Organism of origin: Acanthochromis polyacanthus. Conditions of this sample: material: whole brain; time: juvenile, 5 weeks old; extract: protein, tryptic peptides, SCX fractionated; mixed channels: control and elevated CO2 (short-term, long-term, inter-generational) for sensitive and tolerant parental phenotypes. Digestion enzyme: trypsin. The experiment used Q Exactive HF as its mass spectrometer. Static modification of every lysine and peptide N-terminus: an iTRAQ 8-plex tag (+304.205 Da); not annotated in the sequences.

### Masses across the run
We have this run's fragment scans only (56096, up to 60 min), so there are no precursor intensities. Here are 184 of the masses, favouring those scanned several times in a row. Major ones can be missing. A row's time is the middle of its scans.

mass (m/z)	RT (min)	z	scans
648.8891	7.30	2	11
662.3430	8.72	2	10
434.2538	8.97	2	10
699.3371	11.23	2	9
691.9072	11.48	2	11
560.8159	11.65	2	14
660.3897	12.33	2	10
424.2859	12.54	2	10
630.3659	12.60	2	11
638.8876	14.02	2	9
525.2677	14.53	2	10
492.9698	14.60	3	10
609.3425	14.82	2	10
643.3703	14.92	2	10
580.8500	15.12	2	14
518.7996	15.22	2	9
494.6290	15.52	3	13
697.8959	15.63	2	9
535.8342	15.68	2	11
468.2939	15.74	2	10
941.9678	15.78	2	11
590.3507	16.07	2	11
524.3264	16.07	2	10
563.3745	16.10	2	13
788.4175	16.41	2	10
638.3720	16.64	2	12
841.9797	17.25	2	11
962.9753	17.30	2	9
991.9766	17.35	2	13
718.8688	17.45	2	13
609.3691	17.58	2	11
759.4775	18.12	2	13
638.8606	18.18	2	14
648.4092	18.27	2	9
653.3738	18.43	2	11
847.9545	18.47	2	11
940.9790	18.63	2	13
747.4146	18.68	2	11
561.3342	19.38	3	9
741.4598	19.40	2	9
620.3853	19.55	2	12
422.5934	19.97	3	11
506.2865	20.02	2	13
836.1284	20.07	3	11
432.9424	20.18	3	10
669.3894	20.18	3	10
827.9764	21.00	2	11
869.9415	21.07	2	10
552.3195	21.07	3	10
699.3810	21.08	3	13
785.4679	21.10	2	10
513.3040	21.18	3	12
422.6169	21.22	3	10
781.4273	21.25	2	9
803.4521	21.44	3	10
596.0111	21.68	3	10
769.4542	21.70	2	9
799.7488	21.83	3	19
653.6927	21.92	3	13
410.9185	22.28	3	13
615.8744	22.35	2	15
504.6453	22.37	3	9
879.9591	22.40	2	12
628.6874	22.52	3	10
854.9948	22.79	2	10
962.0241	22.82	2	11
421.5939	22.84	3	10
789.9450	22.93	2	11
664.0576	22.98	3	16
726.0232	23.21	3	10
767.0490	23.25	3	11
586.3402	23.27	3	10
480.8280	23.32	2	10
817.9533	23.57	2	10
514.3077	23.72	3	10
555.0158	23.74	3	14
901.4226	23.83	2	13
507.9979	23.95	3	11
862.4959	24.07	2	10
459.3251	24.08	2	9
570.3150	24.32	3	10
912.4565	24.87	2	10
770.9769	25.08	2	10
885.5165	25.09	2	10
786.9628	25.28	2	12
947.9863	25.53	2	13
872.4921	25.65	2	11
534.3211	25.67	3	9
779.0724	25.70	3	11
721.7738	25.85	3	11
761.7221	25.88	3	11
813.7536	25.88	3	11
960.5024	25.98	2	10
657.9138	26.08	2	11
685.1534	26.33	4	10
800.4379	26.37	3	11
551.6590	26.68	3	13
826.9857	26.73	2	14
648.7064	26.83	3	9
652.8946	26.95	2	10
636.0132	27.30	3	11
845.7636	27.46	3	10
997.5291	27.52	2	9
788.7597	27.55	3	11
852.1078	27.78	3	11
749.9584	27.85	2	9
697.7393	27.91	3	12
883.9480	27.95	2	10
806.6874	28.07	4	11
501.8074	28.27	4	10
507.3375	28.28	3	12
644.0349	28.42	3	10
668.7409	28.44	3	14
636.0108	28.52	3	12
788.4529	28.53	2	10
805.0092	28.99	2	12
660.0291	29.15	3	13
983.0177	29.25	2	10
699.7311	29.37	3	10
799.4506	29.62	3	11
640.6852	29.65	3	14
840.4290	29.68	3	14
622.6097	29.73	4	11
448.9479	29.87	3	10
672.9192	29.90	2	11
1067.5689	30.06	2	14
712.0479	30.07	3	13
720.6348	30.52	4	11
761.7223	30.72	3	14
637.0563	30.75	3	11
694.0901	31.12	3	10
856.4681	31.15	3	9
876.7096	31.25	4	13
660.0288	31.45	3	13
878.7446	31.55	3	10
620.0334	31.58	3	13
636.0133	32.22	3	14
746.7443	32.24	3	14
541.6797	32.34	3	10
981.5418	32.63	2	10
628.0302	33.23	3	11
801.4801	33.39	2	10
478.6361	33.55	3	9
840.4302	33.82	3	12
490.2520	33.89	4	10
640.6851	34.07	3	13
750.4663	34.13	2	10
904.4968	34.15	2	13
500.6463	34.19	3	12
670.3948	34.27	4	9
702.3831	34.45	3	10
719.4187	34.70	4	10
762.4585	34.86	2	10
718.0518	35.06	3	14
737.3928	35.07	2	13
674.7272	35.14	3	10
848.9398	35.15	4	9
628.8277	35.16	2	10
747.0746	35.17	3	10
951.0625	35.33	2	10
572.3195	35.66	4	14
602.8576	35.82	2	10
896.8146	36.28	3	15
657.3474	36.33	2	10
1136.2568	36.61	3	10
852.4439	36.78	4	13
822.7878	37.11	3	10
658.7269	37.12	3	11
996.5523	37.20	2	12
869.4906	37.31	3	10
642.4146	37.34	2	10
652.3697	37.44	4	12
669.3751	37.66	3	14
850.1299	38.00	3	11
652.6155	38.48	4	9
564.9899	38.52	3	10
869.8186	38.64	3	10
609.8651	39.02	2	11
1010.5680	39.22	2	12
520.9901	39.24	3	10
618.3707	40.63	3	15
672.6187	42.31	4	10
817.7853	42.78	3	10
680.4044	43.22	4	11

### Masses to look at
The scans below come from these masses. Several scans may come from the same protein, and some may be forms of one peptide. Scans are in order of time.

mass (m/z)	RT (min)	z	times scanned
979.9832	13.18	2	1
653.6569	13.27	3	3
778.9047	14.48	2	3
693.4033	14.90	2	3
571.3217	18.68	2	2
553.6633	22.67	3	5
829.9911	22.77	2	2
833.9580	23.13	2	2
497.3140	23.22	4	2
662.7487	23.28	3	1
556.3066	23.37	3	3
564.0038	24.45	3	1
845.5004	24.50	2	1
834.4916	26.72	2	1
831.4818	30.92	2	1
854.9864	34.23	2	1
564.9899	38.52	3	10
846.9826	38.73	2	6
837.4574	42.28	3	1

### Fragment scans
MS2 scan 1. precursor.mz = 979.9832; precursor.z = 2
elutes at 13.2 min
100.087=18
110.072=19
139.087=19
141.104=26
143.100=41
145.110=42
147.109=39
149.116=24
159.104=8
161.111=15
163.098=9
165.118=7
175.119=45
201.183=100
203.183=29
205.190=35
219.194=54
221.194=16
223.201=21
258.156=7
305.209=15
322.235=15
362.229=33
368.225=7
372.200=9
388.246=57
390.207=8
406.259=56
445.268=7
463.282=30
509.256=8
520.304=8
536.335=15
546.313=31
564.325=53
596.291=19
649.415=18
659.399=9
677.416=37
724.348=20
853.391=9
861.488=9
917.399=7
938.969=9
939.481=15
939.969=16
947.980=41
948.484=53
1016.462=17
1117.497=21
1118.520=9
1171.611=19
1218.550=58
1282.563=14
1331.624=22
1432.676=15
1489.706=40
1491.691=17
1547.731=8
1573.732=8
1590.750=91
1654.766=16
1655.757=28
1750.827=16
Assignments:
| m/z | ion |
|---|---|
| 175.119 | y1 +R |
| 917.399 | y7 |
| 1282.563 | y10 +TTY |
| 406.259 | b1 +T |
| 463.282 | b2 +G |
| 564.325 | b3 +T |
| 677.416 | b4 +I |
| 1171.611 | b8 |
| 258.156 | y2-CH4SO |
| 372.200 | y3-CH4SO |
| 509.256 | y4-CH4SO |
| 596.291 | y5-CH4SO |
| 724.348 | y6-CH4SO |
| 853.391 | y7-CH4SO |
| 1016.462 | y8-CH4SO |
| 1117.497 | y9-CH4SO |
| 1218.550 | y10-CH4SO |
| 1432.676 | y12-CH4SO |
| 1489.706 | y13-CH4SO |
| 445.268 | b2-H2O |
| 546.313 | b3-H2O |
| 659.399 | b4-H2O |
| 861.488 | b6-H2O |
| 536.335 | a3 |
| 649.415 | a4 |
| 947.980 | p-CH4SO²⁺ |
| 110.072 | imm H |
| 948.484 | p-CH4SO²⁺ M+1 |
Best candidate: TGTITTYEQSHNM[Oxidation]R (high, 99%)
From: Eukaryotic translation elongation factor 2 (A0A3Q1G5K9)

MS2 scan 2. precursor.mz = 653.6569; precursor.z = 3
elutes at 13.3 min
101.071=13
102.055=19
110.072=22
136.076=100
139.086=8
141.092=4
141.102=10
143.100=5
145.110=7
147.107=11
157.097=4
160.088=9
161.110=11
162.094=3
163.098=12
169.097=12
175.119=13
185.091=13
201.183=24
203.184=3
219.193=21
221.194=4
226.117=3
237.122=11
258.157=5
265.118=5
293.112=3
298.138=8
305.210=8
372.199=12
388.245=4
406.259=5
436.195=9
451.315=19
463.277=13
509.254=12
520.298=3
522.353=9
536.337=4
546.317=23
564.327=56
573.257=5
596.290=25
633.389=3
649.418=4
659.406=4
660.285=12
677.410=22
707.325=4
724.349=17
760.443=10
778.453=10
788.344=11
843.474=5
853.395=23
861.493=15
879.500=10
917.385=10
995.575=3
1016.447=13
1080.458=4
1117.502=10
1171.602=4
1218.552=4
Same neutral mass as scan 1, at another charge and at about the same time. The peaks in common include that scan's b1, b2, b3, b4, b8, y1 and y7.
Assignments:
| m/z | ion |
|---|---|
| 175.119 | y1 +R |
| 436.195 | y3 +NM[Oxidation] |
| 573.257 | y4 +H |
| 660.285 | y5 +S |
| 788.344 | y6 +Q |
| 917.385 | y7 +E |
| 1080.458 | y8 +Y |
| 406.259 | b1 +T |
| 463.277 | b2 +G |
| 564.327 | b3 +T |
| 677.410 | b4 +I |
| 778.453 | b5 +T |
| 879.500 | b6 +T |
| 1171.602 | b8 +YE |
| 258.157 | y2-CH4SO |
| 372.199 | y3-CH4SO |
| 509.254 | y4-CH4SO |
| 596.290 | y5-CH4SO |
| 724.349 | y6-CH4SO |
| 1016.447 | y8-CH4SO |
| 1117.502 | y9-CH4SO |
| 546.317 | b3-H2O |
| 659.406 | b4-H2O |
| 760.443 | b5-H2O |
| 861.493 | b6-H2O |
| 536.337 | a3 |
| 649.418 | a4 |
| 237.122 | int(TY-CO) |
| 265.118 | int(TY) |
| 293.112 | int(YE) |
| 101.071 | imm Q |
| 102.055 | imm E |
| 110.072 | imm H |
| 136.076 | imm Y |
| 305.210 | whole tag |
Best candidate: TGTITTYEQSHNM[Oxidation]R (high, 99%)
From: Eukaryotic translation elongation factor 2 (A0A3Q1G5K9)

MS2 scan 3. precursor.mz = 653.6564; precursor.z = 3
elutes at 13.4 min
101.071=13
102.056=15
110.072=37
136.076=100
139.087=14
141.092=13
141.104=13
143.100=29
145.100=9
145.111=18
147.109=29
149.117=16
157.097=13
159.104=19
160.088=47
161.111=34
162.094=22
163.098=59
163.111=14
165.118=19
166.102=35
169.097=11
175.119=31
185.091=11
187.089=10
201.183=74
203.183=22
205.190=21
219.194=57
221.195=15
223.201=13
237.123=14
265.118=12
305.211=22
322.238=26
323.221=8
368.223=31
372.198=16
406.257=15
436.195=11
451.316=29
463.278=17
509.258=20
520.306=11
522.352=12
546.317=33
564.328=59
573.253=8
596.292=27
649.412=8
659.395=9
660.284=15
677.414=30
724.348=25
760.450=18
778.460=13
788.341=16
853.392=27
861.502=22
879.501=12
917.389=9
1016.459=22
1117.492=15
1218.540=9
The same precursor as scan 2 and at about the same time. Recurring here: scan 2's b5, b6, y1, y3, y4, y5, y6 and y7.
Assignments:
| m/z | ion |
|---|---|
| 175.119 | y1 +R |
| 436.195 | y3 +NM[Oxidation] |
| 573.253 | y4 +H |
| 660.284 | y5 +S |
| 788.341 | y6 +Q |
| 917.389 | y7 +E |
| 406.257 | b1 +T |
| 463.278 | b2 +G |
| 564.328 | b3 +T |
| 677.414 | b4 +I |
| 778.460 | b5 +T |
| 879.501 | b6 +T |
| 372.198 | y3-CH4SO |
| 509.258 | y4-CH4SO |
| 724.348 | y6-CH4SO |
| 1117.492 | y9-CH4SO |
| 1218.540 | y10-CH4SO |
| 546.317 | b3-H2O |
| 659.395 | b4-H2O |
| 760.450 | b5-H2O |
| 861.502 | b6-H2O |
| 649.412 | a4 |
| 101.071 | imm Q |
| 102.056 | imm E |
| 110.072 | imm H |
| 136.076 | imm Y |
| 305.211 | whole tag |
Best candidate: TGTITTYEQSHNM[Oxidation]R (high, 99%)
From: Eukaryotic translation elongation factor 2 (A0A3Q1G5K9)

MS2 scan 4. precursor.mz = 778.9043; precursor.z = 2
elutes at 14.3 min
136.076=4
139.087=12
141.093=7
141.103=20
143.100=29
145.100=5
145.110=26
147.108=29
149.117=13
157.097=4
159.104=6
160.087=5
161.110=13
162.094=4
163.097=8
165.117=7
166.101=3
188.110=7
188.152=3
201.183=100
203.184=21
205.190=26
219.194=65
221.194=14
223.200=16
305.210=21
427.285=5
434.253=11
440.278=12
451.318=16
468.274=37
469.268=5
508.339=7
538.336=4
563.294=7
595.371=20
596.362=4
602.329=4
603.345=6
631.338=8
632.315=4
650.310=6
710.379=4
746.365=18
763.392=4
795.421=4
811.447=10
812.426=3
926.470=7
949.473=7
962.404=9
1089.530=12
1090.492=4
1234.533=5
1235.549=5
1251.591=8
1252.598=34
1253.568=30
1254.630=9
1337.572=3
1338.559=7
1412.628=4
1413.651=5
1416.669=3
Assignments:
| m/z | ion |
|---|---|
| 451.318 | y1 +K |
| 508.339 | y2 +G |
| 595.371 | y3 +S |
| 811.447 | y5 +TD |
| 926.470 | y6 +D |
| 1089.530 | y7 +Y |
| 468.274 | b1 +Y |
| 631.338 | b2 +Y |
| 746.365 | b3 +D |
| 440.278 | a1 |
| 603.345 | a2 |
| 136.076 | imm Y |
| 305.210 | whole tag |
Best candidate: YYDTDSGK (high, 99%)
From: Eukaryotic translation elongation factor 2 (A0A3Q1G5K9)

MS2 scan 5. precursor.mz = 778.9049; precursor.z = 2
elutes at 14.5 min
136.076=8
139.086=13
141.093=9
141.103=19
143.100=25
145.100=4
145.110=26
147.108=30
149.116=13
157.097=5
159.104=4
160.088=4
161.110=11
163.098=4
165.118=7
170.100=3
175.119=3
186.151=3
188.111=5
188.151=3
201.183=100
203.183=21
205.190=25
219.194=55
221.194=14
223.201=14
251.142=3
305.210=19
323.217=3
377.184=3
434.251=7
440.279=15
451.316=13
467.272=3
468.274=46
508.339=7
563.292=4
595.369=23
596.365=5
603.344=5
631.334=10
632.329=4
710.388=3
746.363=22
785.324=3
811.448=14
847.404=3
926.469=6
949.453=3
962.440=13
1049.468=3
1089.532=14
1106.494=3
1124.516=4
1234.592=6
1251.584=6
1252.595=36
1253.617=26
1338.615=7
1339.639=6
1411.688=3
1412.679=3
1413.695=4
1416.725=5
Same precursor as scan 4 and at about the same time. Shared peaks include scan 4's b2, b3, y1, y2, y3, y5, y6 and y7.
Assignments:
| m/z | ion |
|---|---|
| 451.316 | y1 +K |
| 508.339 | y2 +G |
| 595.369 | y3 +S |
| 710.388 | y4 +D |
| 811.448 | y5 +T |
| 926.469 | y6 +D |
| 1089.532 | y7 +Y |
| 468.274 | b1 +Y |
| 631.334 | b2 +Y |
| 746.363 | b3 +D |
| 847.404 | b4 +T |
| 962.440 | b5 +D |
| 1049.468 | b6 +S |
| 1106.494 | b7 +G |
| 440.279 | a1 |
| 603.344 | a2 |
| 136.076 | imm Y |
| 305.210 | whole tag |
Best candidate: YYDTDSGK (high, 99%)
From: Eukaryotic translation elongation factor 2 (A0A3Q1G5K9)

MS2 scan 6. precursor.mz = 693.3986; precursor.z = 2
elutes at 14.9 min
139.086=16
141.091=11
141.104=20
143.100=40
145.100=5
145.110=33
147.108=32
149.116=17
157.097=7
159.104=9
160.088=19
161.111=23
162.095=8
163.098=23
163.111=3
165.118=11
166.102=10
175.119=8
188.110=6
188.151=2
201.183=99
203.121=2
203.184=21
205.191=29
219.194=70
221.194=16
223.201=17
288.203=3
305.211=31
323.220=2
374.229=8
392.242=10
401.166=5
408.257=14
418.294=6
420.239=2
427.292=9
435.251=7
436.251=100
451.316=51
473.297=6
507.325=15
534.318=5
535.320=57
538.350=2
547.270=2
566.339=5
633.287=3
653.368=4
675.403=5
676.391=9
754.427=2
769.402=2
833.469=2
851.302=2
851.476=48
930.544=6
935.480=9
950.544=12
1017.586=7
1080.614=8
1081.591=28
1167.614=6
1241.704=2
Assignments:
| m/z | ion |
|---|---|
| 451.316 | y1 +K |
| 566.339 | y2 +D |
| 653.368 | y3 +S |
| 754.427 | y4 +T |
| 851.476 | y5 +P |
| 950.544 | y6 +V |
| 436.251 | b1 +M |
| 535.320 | b2 +V |
| 935.480 | b6 |
| 833.469 | y5-H2O |
| 408.257 | a1 |
| 507.325 | a2 |
| 401.166 | int(PTSD) |
| 305.211 | whole tag |
Best candidate: MVPTSDK (high, 99%)
From: Eukaryotic translation elongation factor 2 (A0A3Q1G5K9)

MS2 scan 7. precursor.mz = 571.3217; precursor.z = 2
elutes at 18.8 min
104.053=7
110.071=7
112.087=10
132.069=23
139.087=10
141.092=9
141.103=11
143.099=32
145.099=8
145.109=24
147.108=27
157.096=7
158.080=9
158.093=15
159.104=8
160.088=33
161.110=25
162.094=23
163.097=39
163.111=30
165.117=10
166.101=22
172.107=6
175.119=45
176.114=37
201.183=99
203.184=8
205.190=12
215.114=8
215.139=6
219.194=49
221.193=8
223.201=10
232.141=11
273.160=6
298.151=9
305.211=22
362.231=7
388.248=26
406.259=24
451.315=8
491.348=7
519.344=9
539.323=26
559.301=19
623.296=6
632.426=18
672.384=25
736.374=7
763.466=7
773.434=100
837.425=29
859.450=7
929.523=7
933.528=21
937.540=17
Assignments:
| m/z | ion |
|---|---|
| 175.119 | y1 +R |
| 232.141 | y2 +G |
| 623.296 | y5 +LMM[Oxidation] |
| 736.374 | y6 +I |
| 406.259 | b1 +T |
| 519.344 | b2 +I |
| 632.426 | b3 +L |
| 763.466 | b4 +M |
| 158.093 | y1-NH3 |
| 215.114 | y2-NH3 |
| 559.301 | y5-CH4SO |
| 672.384 | y6-CH4SO |
| 491.348 | a2 |
| 539.323 | p-CH4SO²⁺ |
| 104.053 | imm M |
| 112.087 | imm R-NH3 |
| 305.211 | whole tag |
Best candidate: TILMM[Oxidation]GR (fairly high, 85%); else TILM[Oxidation]MGR (very low, 5%)
From: Eukaryotic translation elongation factor 2 (A0A3Q1G5K9)

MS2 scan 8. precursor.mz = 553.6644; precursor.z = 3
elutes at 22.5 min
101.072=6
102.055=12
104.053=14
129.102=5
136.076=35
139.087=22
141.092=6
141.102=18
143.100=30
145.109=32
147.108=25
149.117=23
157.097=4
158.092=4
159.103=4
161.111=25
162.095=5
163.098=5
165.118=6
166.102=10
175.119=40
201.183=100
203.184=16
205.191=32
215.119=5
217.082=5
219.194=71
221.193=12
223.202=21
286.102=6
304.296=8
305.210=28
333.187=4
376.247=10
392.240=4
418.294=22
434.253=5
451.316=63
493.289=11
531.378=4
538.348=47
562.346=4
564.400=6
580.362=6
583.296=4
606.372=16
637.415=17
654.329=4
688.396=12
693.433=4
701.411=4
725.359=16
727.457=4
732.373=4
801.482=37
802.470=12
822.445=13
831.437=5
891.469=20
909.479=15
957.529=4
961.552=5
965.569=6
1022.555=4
Assignments:
| m/z | ion |
|---|---|
| 451.316 | y1 +K |
| 538.348 | y2 +S |
| 637.415 | y3 +V |
| 392.240 | b1 +S |
| 493.289 | b2 +T |
| 606.372 | b3 +L |
| 822.445 | b5 +TD |
| 909.479 | b6 +S |
| 1022.555 | b7 +L |
| 891.469 | b6-H2O |
| 305.210 | whole tag |
Best candidate: STLTDSLVSK (high, 99%)
From: Eukaryotic translation elongation factor 2 (A0A3Q1G5K9)

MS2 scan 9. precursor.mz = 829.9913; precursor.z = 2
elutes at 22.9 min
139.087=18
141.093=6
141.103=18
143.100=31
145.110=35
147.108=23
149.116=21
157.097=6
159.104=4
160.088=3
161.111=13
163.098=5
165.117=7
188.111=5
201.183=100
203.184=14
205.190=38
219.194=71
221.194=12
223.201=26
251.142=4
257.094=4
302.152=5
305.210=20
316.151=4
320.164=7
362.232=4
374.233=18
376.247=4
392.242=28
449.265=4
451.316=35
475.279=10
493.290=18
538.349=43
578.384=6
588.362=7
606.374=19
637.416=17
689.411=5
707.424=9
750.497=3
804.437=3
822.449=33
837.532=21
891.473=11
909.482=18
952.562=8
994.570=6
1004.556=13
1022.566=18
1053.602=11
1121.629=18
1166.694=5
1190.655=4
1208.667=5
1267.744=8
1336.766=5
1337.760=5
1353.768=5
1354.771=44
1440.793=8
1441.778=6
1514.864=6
Same neutral mass as scan 8, at another charge and at about the same time. Recurring here: that scan's b2, b3, b5, b6, b7, y1, y2 and y3.
Assignments:
| m/z | ion |
|---|---|
| 451.316 | y1 +K |
| 538.349 | y2 +S |
| 637.416 | y3 +V |
| 750.497 | y4 +L |
| 837.532 | y5 +S |
| 952.562 | y6 +D |
| 1053.602 | y7 +T |
| 1166.694 | y8 +L |
| 1267.744 | y9 +T |
| 392.242 | b1 +S |
| 493.290 | b2 +T |
| 606.374 | b3 +L |
| 707.424 | b4 +T |
| 822.449 | b5 +D |
| 909.482 | b6 +S |
| 1022.566 | b7 +L |
| 1121.629 | b8 +V |
| 1208.667 | b9 +S |
| 475.279 | b2-H2O |
| 588.362 | b3-H2O |
| 689.411 | b4-H2O |
| 804.437 | b5-H2O |
| 891.473 | b6-H2O |
| 1004.556 | b7-H2O |
| 1190.655 | b9-H2O |
| 578.384 | a3 |
| 994.570 | a7 |
| 316.151 | int(DSL) |
| 305.210 | whole tag |
Best candidate: STLTDSLVSK (high, 99%)
From: Eukaryotic translation elongation factor 2 (A0A3Q1G5K9)

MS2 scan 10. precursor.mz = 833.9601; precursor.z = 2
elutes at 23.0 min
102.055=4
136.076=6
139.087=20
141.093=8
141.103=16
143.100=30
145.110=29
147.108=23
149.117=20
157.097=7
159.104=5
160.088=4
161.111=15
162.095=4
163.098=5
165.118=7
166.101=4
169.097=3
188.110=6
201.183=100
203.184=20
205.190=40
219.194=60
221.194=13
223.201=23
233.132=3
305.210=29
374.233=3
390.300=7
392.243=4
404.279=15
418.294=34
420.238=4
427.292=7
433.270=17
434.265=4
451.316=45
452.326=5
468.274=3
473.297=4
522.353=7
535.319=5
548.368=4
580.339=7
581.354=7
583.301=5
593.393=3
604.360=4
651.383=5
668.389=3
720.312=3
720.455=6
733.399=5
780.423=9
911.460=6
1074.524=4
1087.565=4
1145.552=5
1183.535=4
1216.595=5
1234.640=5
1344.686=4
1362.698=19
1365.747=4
Assignments:
| m/z | ion |
|---|---|
| 451.316 | y1 +K |
| 522.353 | y2 +A |
| 593.393 | y3 +A |
| 1087.565 | y7 |
| 1234.640 | y8 +F |
| 433.270 | b1 +Q |
| 580.339 | b2 +F |
| 651.383 | b3 +A |
| 780.423 | b4 +E |
| 911.460 | b5 +M |
| 1074.524 | b6 +Y |
| 1145.552 | b7 +A |
| 1216.595 | b8 +A |
| 102.055 | imm E |
| 136.076 | imm Y |
| 305.210 | whole tag |
Best candidate: QFAEMYAAK (high, 99%)
From: Eukaryotic translation elongation factor 2 (A0A3Q1G5K9)

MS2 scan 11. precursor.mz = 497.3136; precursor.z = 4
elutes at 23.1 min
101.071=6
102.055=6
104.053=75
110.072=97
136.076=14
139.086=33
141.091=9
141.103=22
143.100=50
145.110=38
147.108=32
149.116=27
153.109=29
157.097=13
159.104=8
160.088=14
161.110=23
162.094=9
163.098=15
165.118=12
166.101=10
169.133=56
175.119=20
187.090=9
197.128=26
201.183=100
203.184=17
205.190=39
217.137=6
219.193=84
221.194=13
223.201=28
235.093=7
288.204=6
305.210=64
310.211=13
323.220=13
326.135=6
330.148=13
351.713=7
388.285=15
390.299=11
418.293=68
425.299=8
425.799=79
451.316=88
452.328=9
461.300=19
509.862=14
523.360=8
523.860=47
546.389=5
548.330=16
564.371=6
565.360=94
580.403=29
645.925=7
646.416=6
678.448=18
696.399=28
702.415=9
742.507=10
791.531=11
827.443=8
Assignments:
| m/z | ion |
|---|---|
| 451.316 | y1 +K |
| 565.360 | y2 +N |
| 696.399 | y3 +M |
| 827.443 | y4 +M |
| 418.293 | b1 +I |
| 425.799 | b2²⁺ +K |
| 523.860 | b4²⁺ +PV |
| 580.403 | b5²⁺ +L |
| 645.925 | b6²⁺ +M |
| 548.330 | y2-NH3 |
| 390.299 | a1 |
| 310.211 | int(PVL) |
| 742.507 | int(KPVL) |
| 104.053 | imm M |
| 305.210 | whole tag |
Best candidate: IKPVLMMNK (high, 99%)
From: Eukaryotic translation elongation factor 2 (A0A3Q1G5K9)

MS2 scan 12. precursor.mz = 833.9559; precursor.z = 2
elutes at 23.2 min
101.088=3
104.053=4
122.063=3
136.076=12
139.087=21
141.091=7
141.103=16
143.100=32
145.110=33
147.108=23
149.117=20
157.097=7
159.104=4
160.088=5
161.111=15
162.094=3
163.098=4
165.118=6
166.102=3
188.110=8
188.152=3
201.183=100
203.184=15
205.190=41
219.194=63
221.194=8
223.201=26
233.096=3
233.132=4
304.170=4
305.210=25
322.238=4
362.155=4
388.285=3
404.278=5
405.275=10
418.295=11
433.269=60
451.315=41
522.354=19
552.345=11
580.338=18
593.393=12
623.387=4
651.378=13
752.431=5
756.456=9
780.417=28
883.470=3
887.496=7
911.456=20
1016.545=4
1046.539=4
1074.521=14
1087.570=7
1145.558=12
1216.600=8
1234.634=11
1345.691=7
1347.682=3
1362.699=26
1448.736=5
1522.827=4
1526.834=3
The same precursor as scan 10 and at about the same time. The peaks in common include scan 10's b6, b7, b8, y1, y2, y3, y7 and y8.
Assignments:
| m/z | ion |
|---|---|
| 451.315 | y1 +K |
| 522.354 | y2 +A |
| 593.393 | y3 +A |
| 756.456 | y4 +Y |
| 887.496 | y5 +M |
| 1016.545 | y6 +E |
| 1087.570 | y7 +A |
| 1234.634 | y8 +F |
| 433.269 | b1 +Q |
| 580.338 | b2 +F |
| 651.378 | b3 +A |
| 780.417 | b4 +E |
| 911.456 | b5 +M |
| 1074.521 | b6 +Y |
| 1145.558 | b7 +A |
| 1216.600 | b8 +A |
| 405.275 | a1 |
| 552.345 | a2 |
| 623.387 | a3 |
| 104.053 | imm M |
| 136.076 | imm Y |
| 305.210 | whole tag |
Best candidate: QFAEMYAAK (high, 99%)
From: Eukaryotic translation elongation factor 2 (A0A3Q1G5K9)

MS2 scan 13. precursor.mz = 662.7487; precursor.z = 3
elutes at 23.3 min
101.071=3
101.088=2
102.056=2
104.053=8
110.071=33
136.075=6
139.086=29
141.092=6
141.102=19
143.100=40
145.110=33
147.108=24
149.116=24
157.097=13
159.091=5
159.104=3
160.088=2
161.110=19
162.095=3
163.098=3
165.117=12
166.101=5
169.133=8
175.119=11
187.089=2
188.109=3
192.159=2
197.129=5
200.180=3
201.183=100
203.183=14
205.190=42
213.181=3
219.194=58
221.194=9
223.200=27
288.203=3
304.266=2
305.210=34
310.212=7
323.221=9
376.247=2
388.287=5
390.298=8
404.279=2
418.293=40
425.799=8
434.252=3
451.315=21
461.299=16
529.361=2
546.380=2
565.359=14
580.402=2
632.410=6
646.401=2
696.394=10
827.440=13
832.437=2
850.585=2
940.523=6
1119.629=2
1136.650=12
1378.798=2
The same neutral mass as scan 11, in a different charge state and at about the same time. Recurring here: that scan's b1, b2²⁺, b5²⁺, y1, y2, y3 and y4.
Assignments:
| m/z | ion |
|---|---|
| 451.315 | y1 +K |
| 565.359 | y2 +N |
| 696.394 | y3 +M |
| 827.440 | y4 +M |
| 940.523 | y5 +L |
| 1136.650 | y7 +PV |
| 418.293 | b1 +I |
| 850.585 | b2 +K |
| 425.799 | b2²⁺ |
| 580.402 | b5²⁺ +PVL |
| 1119.629 | y7-NH3 |
| 390.298 | a1 |
| 104.053 | imm M |
| 305.210 | whole tag |
Best candidate: IKPVLMMNK (high, 99%)
From: Eukaryotic translation elongation factor 2 (A0A3Q1G5K9)

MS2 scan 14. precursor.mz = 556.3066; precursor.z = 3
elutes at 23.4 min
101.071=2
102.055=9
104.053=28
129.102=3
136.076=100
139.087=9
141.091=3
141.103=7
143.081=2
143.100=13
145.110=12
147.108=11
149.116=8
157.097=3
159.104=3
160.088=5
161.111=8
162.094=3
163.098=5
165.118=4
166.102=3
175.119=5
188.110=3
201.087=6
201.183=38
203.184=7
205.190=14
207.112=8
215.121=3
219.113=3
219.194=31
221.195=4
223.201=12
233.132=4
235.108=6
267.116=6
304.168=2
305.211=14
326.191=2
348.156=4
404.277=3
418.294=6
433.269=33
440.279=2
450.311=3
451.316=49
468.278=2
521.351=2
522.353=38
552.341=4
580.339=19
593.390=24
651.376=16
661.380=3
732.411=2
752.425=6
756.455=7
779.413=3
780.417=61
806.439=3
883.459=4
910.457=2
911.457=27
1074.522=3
Same neutral mass as scan 12, at another charge and at about the same time. Recurring here: that scan's b3, b4, b5, b6, y1, y2, y3 and y4.
Assignments:
| m/z | ion |
|---|---|
| 451.316 | y1 +K |
| 522.353 | y2 +A |
| 593.390 | y3 +A |
| 756.455 | y4 +Y |
| 433.269 | b1 +Q |
| 580.339 | b2 +F |
| 651.376 | b3 +A |
| 780.417 | b4 +E |
| 911.457 | b5 +M |
| 1074.522 | b6 +Y |
| 552.341 | a2 |
| 752.425 | a4 |
| 883.459 | a5 |
| 143.081 | int(AA) |
| 201.087 | int(AE) |
| 207.112 | int(YA-CO) |
| 219.113 | int(FA) |
| 235.108 | int(YA) |
| 348.156 | int(FAE) |
| 101.071 | imm Q |
| 102.055 | imm E |
| 104.053 | imm M |
| 136.076 | imm Y |
| 305.211 | whole tag |
Best candidate: QFAEMYAAK (high, 99%)
From: Eukaryotic translation elongation factor 2 (A0A3Q1G5K9)

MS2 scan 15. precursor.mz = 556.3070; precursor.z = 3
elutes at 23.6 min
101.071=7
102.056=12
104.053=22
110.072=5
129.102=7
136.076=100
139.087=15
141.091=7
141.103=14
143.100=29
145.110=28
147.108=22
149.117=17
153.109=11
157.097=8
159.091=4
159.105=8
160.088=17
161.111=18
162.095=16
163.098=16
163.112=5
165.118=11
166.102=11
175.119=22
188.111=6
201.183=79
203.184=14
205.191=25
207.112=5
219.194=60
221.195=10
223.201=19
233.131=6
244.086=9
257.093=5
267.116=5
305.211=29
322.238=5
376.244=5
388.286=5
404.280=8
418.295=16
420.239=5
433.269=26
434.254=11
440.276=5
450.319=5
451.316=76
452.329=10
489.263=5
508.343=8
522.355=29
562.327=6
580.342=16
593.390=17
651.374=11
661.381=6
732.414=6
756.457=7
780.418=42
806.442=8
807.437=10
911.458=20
The same precursor as scan 14 and at about the same time. Shared peaks include that scan's b2, b3, b4, b5, y1, y2, y3 and y4.
Assignments:
| m/z | ion |
|---|---|
| 451.316 | y1 +K |
| 522.355 | y2 +A |
| 593.390 | y3 +A |
| 756.457 | y4 +Y |
| 433.269 | b1 +Q |
| 580.342 | b2 +F |
| 651.374 | b3 +A |
| 780.418 | b4 +E |
| 911.458 | b5 +M |
| 562.327 | b2-H2O |
| 101.071 | imm Q |
| 102.056 | imm E |
| 104.053 | imm M |
| 136.076 | imm Y |
| 305.211 | whole tag |
Best candidate: QFAEMYAAK (high, 99%)
From: Eukaryotic translation elongation factor 2 (A0A3Q1G5K9)

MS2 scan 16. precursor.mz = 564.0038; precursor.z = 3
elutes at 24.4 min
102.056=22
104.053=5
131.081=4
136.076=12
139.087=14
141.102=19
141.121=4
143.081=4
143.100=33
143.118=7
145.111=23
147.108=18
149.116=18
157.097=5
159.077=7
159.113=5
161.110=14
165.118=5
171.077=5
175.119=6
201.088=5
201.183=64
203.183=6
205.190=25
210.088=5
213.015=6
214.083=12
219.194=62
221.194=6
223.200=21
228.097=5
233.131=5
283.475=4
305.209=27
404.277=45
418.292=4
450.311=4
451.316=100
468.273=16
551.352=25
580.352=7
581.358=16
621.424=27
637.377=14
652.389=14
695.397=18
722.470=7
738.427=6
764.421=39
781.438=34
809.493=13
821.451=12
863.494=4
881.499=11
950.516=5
Assignments:
| m/z | ion |
|---|---|
| 451.316 | y1 +K |
| 621.424 | y3 +GL |
| 722.470 | y4 +T |
| 809.493 | y5 +S |
| 404.277 | b1 +V |
| 551.352 | b2 +F |
| 695.397 | b4 +SG |
| 881.499 | b6 +SV |
| 764.421 | b5-H2O |
| 863.494 | b6-H2O |
| 950.516 | b7-H2O |
| 305.209 | whole tag |
Best candidate: VFSGSVSTGLK (high, 99%)
From: Eukaryotic translation elongation factor 2 (A0A3Q1G5K9)

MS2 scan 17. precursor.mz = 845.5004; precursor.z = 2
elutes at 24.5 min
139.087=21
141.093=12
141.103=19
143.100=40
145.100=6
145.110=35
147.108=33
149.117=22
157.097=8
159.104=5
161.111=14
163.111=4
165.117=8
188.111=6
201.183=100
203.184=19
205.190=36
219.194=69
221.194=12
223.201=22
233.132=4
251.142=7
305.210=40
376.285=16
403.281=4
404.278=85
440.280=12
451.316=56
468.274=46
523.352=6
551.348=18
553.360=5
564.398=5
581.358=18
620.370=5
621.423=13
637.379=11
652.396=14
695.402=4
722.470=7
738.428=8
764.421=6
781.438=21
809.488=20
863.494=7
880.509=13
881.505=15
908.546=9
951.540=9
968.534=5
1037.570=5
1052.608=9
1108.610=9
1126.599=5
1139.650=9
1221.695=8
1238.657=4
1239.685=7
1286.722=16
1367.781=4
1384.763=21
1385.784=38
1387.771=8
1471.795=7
Same neutral mass as scan 16, in a different charge state and at about the same time. Recurring here: that scan's b1, b2, b4, b6, y1, y3 and y4.
Assignments:
| m/z | ion |
|---|---|
| 451.316 | y1 +K |
| 564.398 | y2 +L |
| 621.423 | y3 +G |
| 722.470 | y4 +T |
| 1052.608 | y8 |
| 1139.650 | y9 +S |
| 1286.722 | y10 +F |
| 404.278 | b1 +V |
| 551.348 | b2 +F |
| 695.402 | b4 +SG |
| 881.505 | b6 +SV |
| 968.534 | b7 +S |
| 1126.599 | b9 +TG |
| 1239.685 | b10 +L |
| 620.370 | b3-H2O |
| 764.421 | b5-H2O |
| 863.494 | b6-H2O |
| 376.285 | a1 |
| 523.352 | a2 |
| 305.210 | whole tag |
Best candidate: VFSGSVSTGLK (high, 99%)
From: Eukaryotic translation elongation factor 2 (A0A3Q1G5K9)
Probable second peptide in the scan: YLAEVATGEK/2 at m/z 844.98, with b2 581.358, y3 637.379, b3 652.396, y4 738.428, b4 781.438, b5 880.509, b6 951.540, y7 1037.570, y8 1108.610, y9 1221.695, b9 1238.657

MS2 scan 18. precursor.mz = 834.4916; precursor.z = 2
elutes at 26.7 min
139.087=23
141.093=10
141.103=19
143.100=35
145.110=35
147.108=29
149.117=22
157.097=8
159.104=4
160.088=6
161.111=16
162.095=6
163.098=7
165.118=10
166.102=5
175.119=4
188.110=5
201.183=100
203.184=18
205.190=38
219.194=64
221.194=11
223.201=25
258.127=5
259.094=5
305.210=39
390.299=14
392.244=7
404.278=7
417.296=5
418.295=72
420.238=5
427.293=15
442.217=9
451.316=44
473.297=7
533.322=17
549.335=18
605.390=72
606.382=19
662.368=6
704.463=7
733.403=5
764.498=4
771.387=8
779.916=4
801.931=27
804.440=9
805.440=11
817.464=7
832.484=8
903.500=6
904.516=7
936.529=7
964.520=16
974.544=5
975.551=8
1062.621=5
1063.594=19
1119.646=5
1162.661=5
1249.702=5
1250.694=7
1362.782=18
Assignments:
| m/z | ion |
|---|---|
| 451.316 | y1 +K |
| 605.390 | y3 +PG |
| 704.463 | y4 +V |
| 1062.621 | y7 +PNF |
| 1119.646 | y8 +G |
| 1250.694 | y9 +M |
| 418.295 | b1 +I |
| 549.335 | b2 +M |
| 817.464 | b5 +GPN |
| 964.520 | b6 +F |
| 1063.594 | b7 +V |
| 390.299 | a1 |
| 936.529 | a6 |
| 305.210 | whole tag |
Best candidate: IMGPNFVPGK (high, 99%)
From: Eukaryotic translation elongation factor 2 (A0A3Q1G5K9)
Probable second peptide in the scan: LDEAAVALQK/2 at m/z 833.50, with b2 533.322, b3 662.368, b4 733.403, b5 804.440, b6 903.500, b7 974.544

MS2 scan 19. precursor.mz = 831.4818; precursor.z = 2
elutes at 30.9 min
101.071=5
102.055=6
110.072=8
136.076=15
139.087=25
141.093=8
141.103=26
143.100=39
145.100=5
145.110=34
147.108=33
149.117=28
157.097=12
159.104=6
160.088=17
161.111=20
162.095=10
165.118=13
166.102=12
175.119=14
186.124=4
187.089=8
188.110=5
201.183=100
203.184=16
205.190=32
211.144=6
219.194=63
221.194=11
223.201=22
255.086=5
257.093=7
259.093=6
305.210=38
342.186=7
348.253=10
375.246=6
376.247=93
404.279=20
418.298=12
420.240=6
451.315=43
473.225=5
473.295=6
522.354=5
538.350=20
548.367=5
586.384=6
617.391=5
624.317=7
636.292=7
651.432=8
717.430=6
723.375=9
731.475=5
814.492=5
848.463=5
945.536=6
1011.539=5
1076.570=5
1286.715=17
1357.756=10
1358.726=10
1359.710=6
Assignments:
| m/z | ion |
|---|---|
| 451.315 | y1 +K |
| 538.350 | y2 +S |
| 651.432 | y3 +I |
| 814.492 | y4 +Y |
| 945.536 | y5 +M |
| 1076.570 | y6 +M |
| 1286.715 | y8 +PL |
| 376.247 | b1 +A |
| 473.295 | b2 +P |
| 586.384 | b3 +L |
| 717.430 | b4 +M |
| 848.463 | b5 +M |
| 1011.539 | b6 +Y |
| 348.253 | a1 |
| 342.186 | int(PLM) |
| 473.225 | int(PLMM) |
| 136.076 | imm Y |
| 305.210 | whole tag |
Best candidate: APLMMYISK (high, 99%)
From: Eukaryotic translation elongation factor 2 (A0A3Q1G5K9)

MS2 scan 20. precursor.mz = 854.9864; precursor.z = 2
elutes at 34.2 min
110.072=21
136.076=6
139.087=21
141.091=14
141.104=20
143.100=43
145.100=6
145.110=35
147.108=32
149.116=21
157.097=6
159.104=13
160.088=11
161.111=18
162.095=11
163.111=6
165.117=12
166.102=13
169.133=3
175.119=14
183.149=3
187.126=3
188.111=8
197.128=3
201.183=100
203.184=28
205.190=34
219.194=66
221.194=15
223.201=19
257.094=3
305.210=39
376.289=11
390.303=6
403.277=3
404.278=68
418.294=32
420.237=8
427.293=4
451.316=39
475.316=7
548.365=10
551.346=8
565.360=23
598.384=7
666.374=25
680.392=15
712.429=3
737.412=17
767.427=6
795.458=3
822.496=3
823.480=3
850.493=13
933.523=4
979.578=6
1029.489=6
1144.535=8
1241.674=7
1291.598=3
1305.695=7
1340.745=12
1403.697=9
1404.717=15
Assignments:
| m/z | ion |
|---|---|
| 451.316 | y1 +K |
| 598.384 | y2 +F |
| 712.429 | y3 +N |
| 404.278 | b1 +V |
| 551.346 | b2 +F |
| 666.374 | b3 +D |
| 737.412 | b4 +A |
| 850.493 | b5 +I |
| 795.458 | y4-CH4SO |
| 979.578 | y6-CH4SO |
| 1241.674 | y8-CH4SO |
| 376.289 | a1 |
| 822.496 | a5 |
| 305.210 | whole tag |
Best candidate: VFDAIM[Oxidation]NFK (fairly high, 90%)
From: Eukaryotic translation elongation factor 2 (A0A3Q1G5K9)

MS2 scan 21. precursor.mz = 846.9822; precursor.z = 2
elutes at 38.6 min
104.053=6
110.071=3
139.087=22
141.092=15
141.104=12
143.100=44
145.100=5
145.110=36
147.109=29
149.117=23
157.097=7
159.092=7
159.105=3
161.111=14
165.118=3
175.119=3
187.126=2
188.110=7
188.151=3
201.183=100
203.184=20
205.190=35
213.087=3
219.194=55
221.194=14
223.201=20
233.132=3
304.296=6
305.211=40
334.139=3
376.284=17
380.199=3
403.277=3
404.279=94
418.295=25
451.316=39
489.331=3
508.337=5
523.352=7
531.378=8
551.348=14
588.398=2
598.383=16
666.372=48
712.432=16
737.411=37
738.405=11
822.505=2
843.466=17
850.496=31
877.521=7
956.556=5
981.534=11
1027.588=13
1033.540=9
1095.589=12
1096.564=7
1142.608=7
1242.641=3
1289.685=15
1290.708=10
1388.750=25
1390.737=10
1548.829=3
Relative to scan 20, this peptide measures about 16.01 Da lighter. Recurring here: scan 20's b1, b2, b3, b4, b5, y1, y2 and y3.
Assignments:
| m/z | ion |
|---|---|
| 451.316 | y1 +K |
| 598.383 | y2 +F |
| 712.432 | y3 +N |
| 843.466 | y4 +M |
| 956.556 | y5 +I |
| 1027.588 | y6 +A |
| 1142.608 | y7 +D |
| 1289.685 | y8 +F |
| 404.279 | b1 +V |
| 551.348 | b2 +F |
| 666.372 | b3 +D |
| 737.411 | b4 +A |
| 850.496 | b5 +I |
| 981.534 | b6 +M |
| 1095.589 | b7 +N |
| 1242.641 | b8 +F |
| 376.284 | a1 |
| 523.352 | a2 |
| 822.505 | a5 |
| 334.139 | int(FDA) |
| 104.053 | imm M |
| 305.211 | whole tag |
Best candidate: VFDAIMNFK (high, 99%)
From: Eukaryotic translation elongation factor 2 (A0A3Q1G5K9)

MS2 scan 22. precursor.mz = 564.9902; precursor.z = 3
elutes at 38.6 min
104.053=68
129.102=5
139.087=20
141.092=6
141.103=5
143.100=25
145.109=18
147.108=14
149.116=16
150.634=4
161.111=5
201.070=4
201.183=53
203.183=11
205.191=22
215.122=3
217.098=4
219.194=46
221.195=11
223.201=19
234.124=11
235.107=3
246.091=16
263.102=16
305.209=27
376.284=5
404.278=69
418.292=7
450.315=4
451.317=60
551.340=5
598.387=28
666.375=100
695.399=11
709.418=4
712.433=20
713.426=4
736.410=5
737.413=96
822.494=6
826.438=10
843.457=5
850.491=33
Same neutral mass as scan 21, in a different charge state and at about the same time. Shared peaks include that scan's b2, b3, b4, b5, y1, y2, y3 and y4.
Assignments:
| m/z | ion |
|---|---|
| 451.317 | y1 +K |
| 598.387 | y2 +F |
| 712.433 | y3 +N |
| 843.457 | y4 +M |
| 404.278 | b1 +V |
| 551.340 | b2 +F |
| 666.375 | b3 +D |
| 737.413 | b4 +A |
| 850.491 | b5 +I |
| 695.399 | y3-NH3 |
| 826.438 | y4-NH3 |
| 376.284 | a1 |
| 709.418 | a4 |
| 235.107 | int(FD-CO) |
| 246.091 | int(MN) |
| 263.102 | int(FD) |
| 104.053 | imm M |
Best candidate: VFDAIMNFK (high, 99%)
From: Eukaryotic translation elongation factor 2 (A0A3Q1G5K9)

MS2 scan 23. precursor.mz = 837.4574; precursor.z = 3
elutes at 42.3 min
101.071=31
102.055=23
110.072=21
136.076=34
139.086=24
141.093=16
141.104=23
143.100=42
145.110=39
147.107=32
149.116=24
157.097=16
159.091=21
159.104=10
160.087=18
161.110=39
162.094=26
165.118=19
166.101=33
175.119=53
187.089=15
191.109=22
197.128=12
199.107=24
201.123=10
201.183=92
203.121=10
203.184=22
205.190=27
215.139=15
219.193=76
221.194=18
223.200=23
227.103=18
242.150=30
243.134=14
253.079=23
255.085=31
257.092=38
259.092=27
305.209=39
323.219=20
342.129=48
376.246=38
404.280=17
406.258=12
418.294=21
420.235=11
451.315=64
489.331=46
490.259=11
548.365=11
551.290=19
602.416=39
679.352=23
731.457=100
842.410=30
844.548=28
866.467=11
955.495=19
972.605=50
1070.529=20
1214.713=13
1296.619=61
Assignments:
| m/z | ion |
|---|---|
| 175.119 | y1 +R |
| 551.290 | y4 +TFQ |
| 679.352 | y5 +Q |
| 842.410 | y6 +Y |
| 955.495 | y7 +L |
| 1070.529 | y8 +D |
| 1296.619 | y10 +PE |
| 376.246 | b1 +A |
| 489.331 | b2 +L |
| 602.416 | b3 +L |
| 731.457 | b4 +E |
| 844.548 | b5 +L |
| 972.605 | b6 +Q |
| 1214.713 | b8 +LE |
| 342.129 | int(PED) |
| 101.071 | imm Q |
| 102.055 | imm E |
| 136.076 | imm Y |
| 305.209 | whole tag |
Best candidate: ALLELQLEPEDLYQTFQR (fairly high, 90%)
From: Eukaryotic translation elongation factor 2 (A0A3Q1G5K9)

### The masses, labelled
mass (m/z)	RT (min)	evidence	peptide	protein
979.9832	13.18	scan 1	TGTITTYEQSHNM[Oxidation]R	Eukaryotic translation elongation factor 2 (A0A3Q1G5K9)
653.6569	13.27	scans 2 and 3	TGTITTYEQSHNM[Oxidation]R	Eukaryotic translation elongation factor 2 (A0A3Q1G5K9)
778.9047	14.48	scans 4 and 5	YYDTDSGK	Eukaryotic translation elongation factor 2 (A0A3Q1G5K9)
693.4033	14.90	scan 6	MVPTSDK	Eukaryotic translation elongation factor 2 (A0A3Q1G5K9)
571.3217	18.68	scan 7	TILMM[Oxidation]GR (site uncertain)	Eukaryotic translation elongation factor 2 (A0A3Q1G5K9)
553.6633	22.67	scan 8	STLTDSLVSK	Eukaryotic translation elongation factor 2 (A0A3Q1G5K9)
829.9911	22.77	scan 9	STLTDSLVSK	Eukaryotic translation elongation factor 2 (A0A3Q1G5K9)
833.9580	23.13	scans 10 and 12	QFAEMYAAK	Eukaryotic translation elongation factor 2 (A0A3Q1G5K9)
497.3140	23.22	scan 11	IKPVLMMNK	Eukaryotic translation elongation factor 2 (A0A3Q1G5K9)
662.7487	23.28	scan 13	IKPVLMMNK	Eukaryotic translation elongation factor 2 (A0A3Q1G5K9)
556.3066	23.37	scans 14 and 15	QFAEMYAAK	Eukaryotic translation elongation factor 2 (A0A3Q1G5K9)
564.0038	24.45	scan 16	VFSGSVSTGLK	Eukaryotic translation elongation factor 2 (A0A3Q1G5K9)
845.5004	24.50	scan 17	VFSGSVSTGLK	Eukaryotic translation elongation factor 2 (A0A3Q1G5K9)
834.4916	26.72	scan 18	IMGPNFVPGK	Eukaryotic translation elongation factor 2 (A0A3Q1G5K9)
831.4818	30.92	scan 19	APLMMYISK	Eukaryotic translation elongation factor 2 (A0A3Q1G5K9)
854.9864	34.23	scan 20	VFDAIM[Oxidation]NFK	Eukaryotic translation elongation factor 2 (A0A3Q1G5K9)
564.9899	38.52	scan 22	VFDAIMNFK	Eukaryotic translation elongation factor 2 (A0A3Q1G5K9)
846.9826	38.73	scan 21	VFDAIMNFK	Eukaryotic translation elongation factor 2 (A0A3Q1G5K9)
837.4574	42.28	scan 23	ALLELQLEPEDLYQTFQR	Eukaryotic translation elongation factor 2 (A0A3Q1G5K9)

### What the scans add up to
- Scans 1, 2, 3, 4, 5, 6, 7, 8, 9, 10, 11, 12, 13, 14, 15, 16, 17, 18, 19, 20, 21, 22 and 23: 12 peptides of Eukaryotic translation elongation factor 2 (A0A3Q1G5K9). These scans cover residues 33-42, 151-159, 163-180, 227-235, 265-272, 300-308, 392-407, 416-426, 429-438, 450-456 and 482-495 of its 858 residues.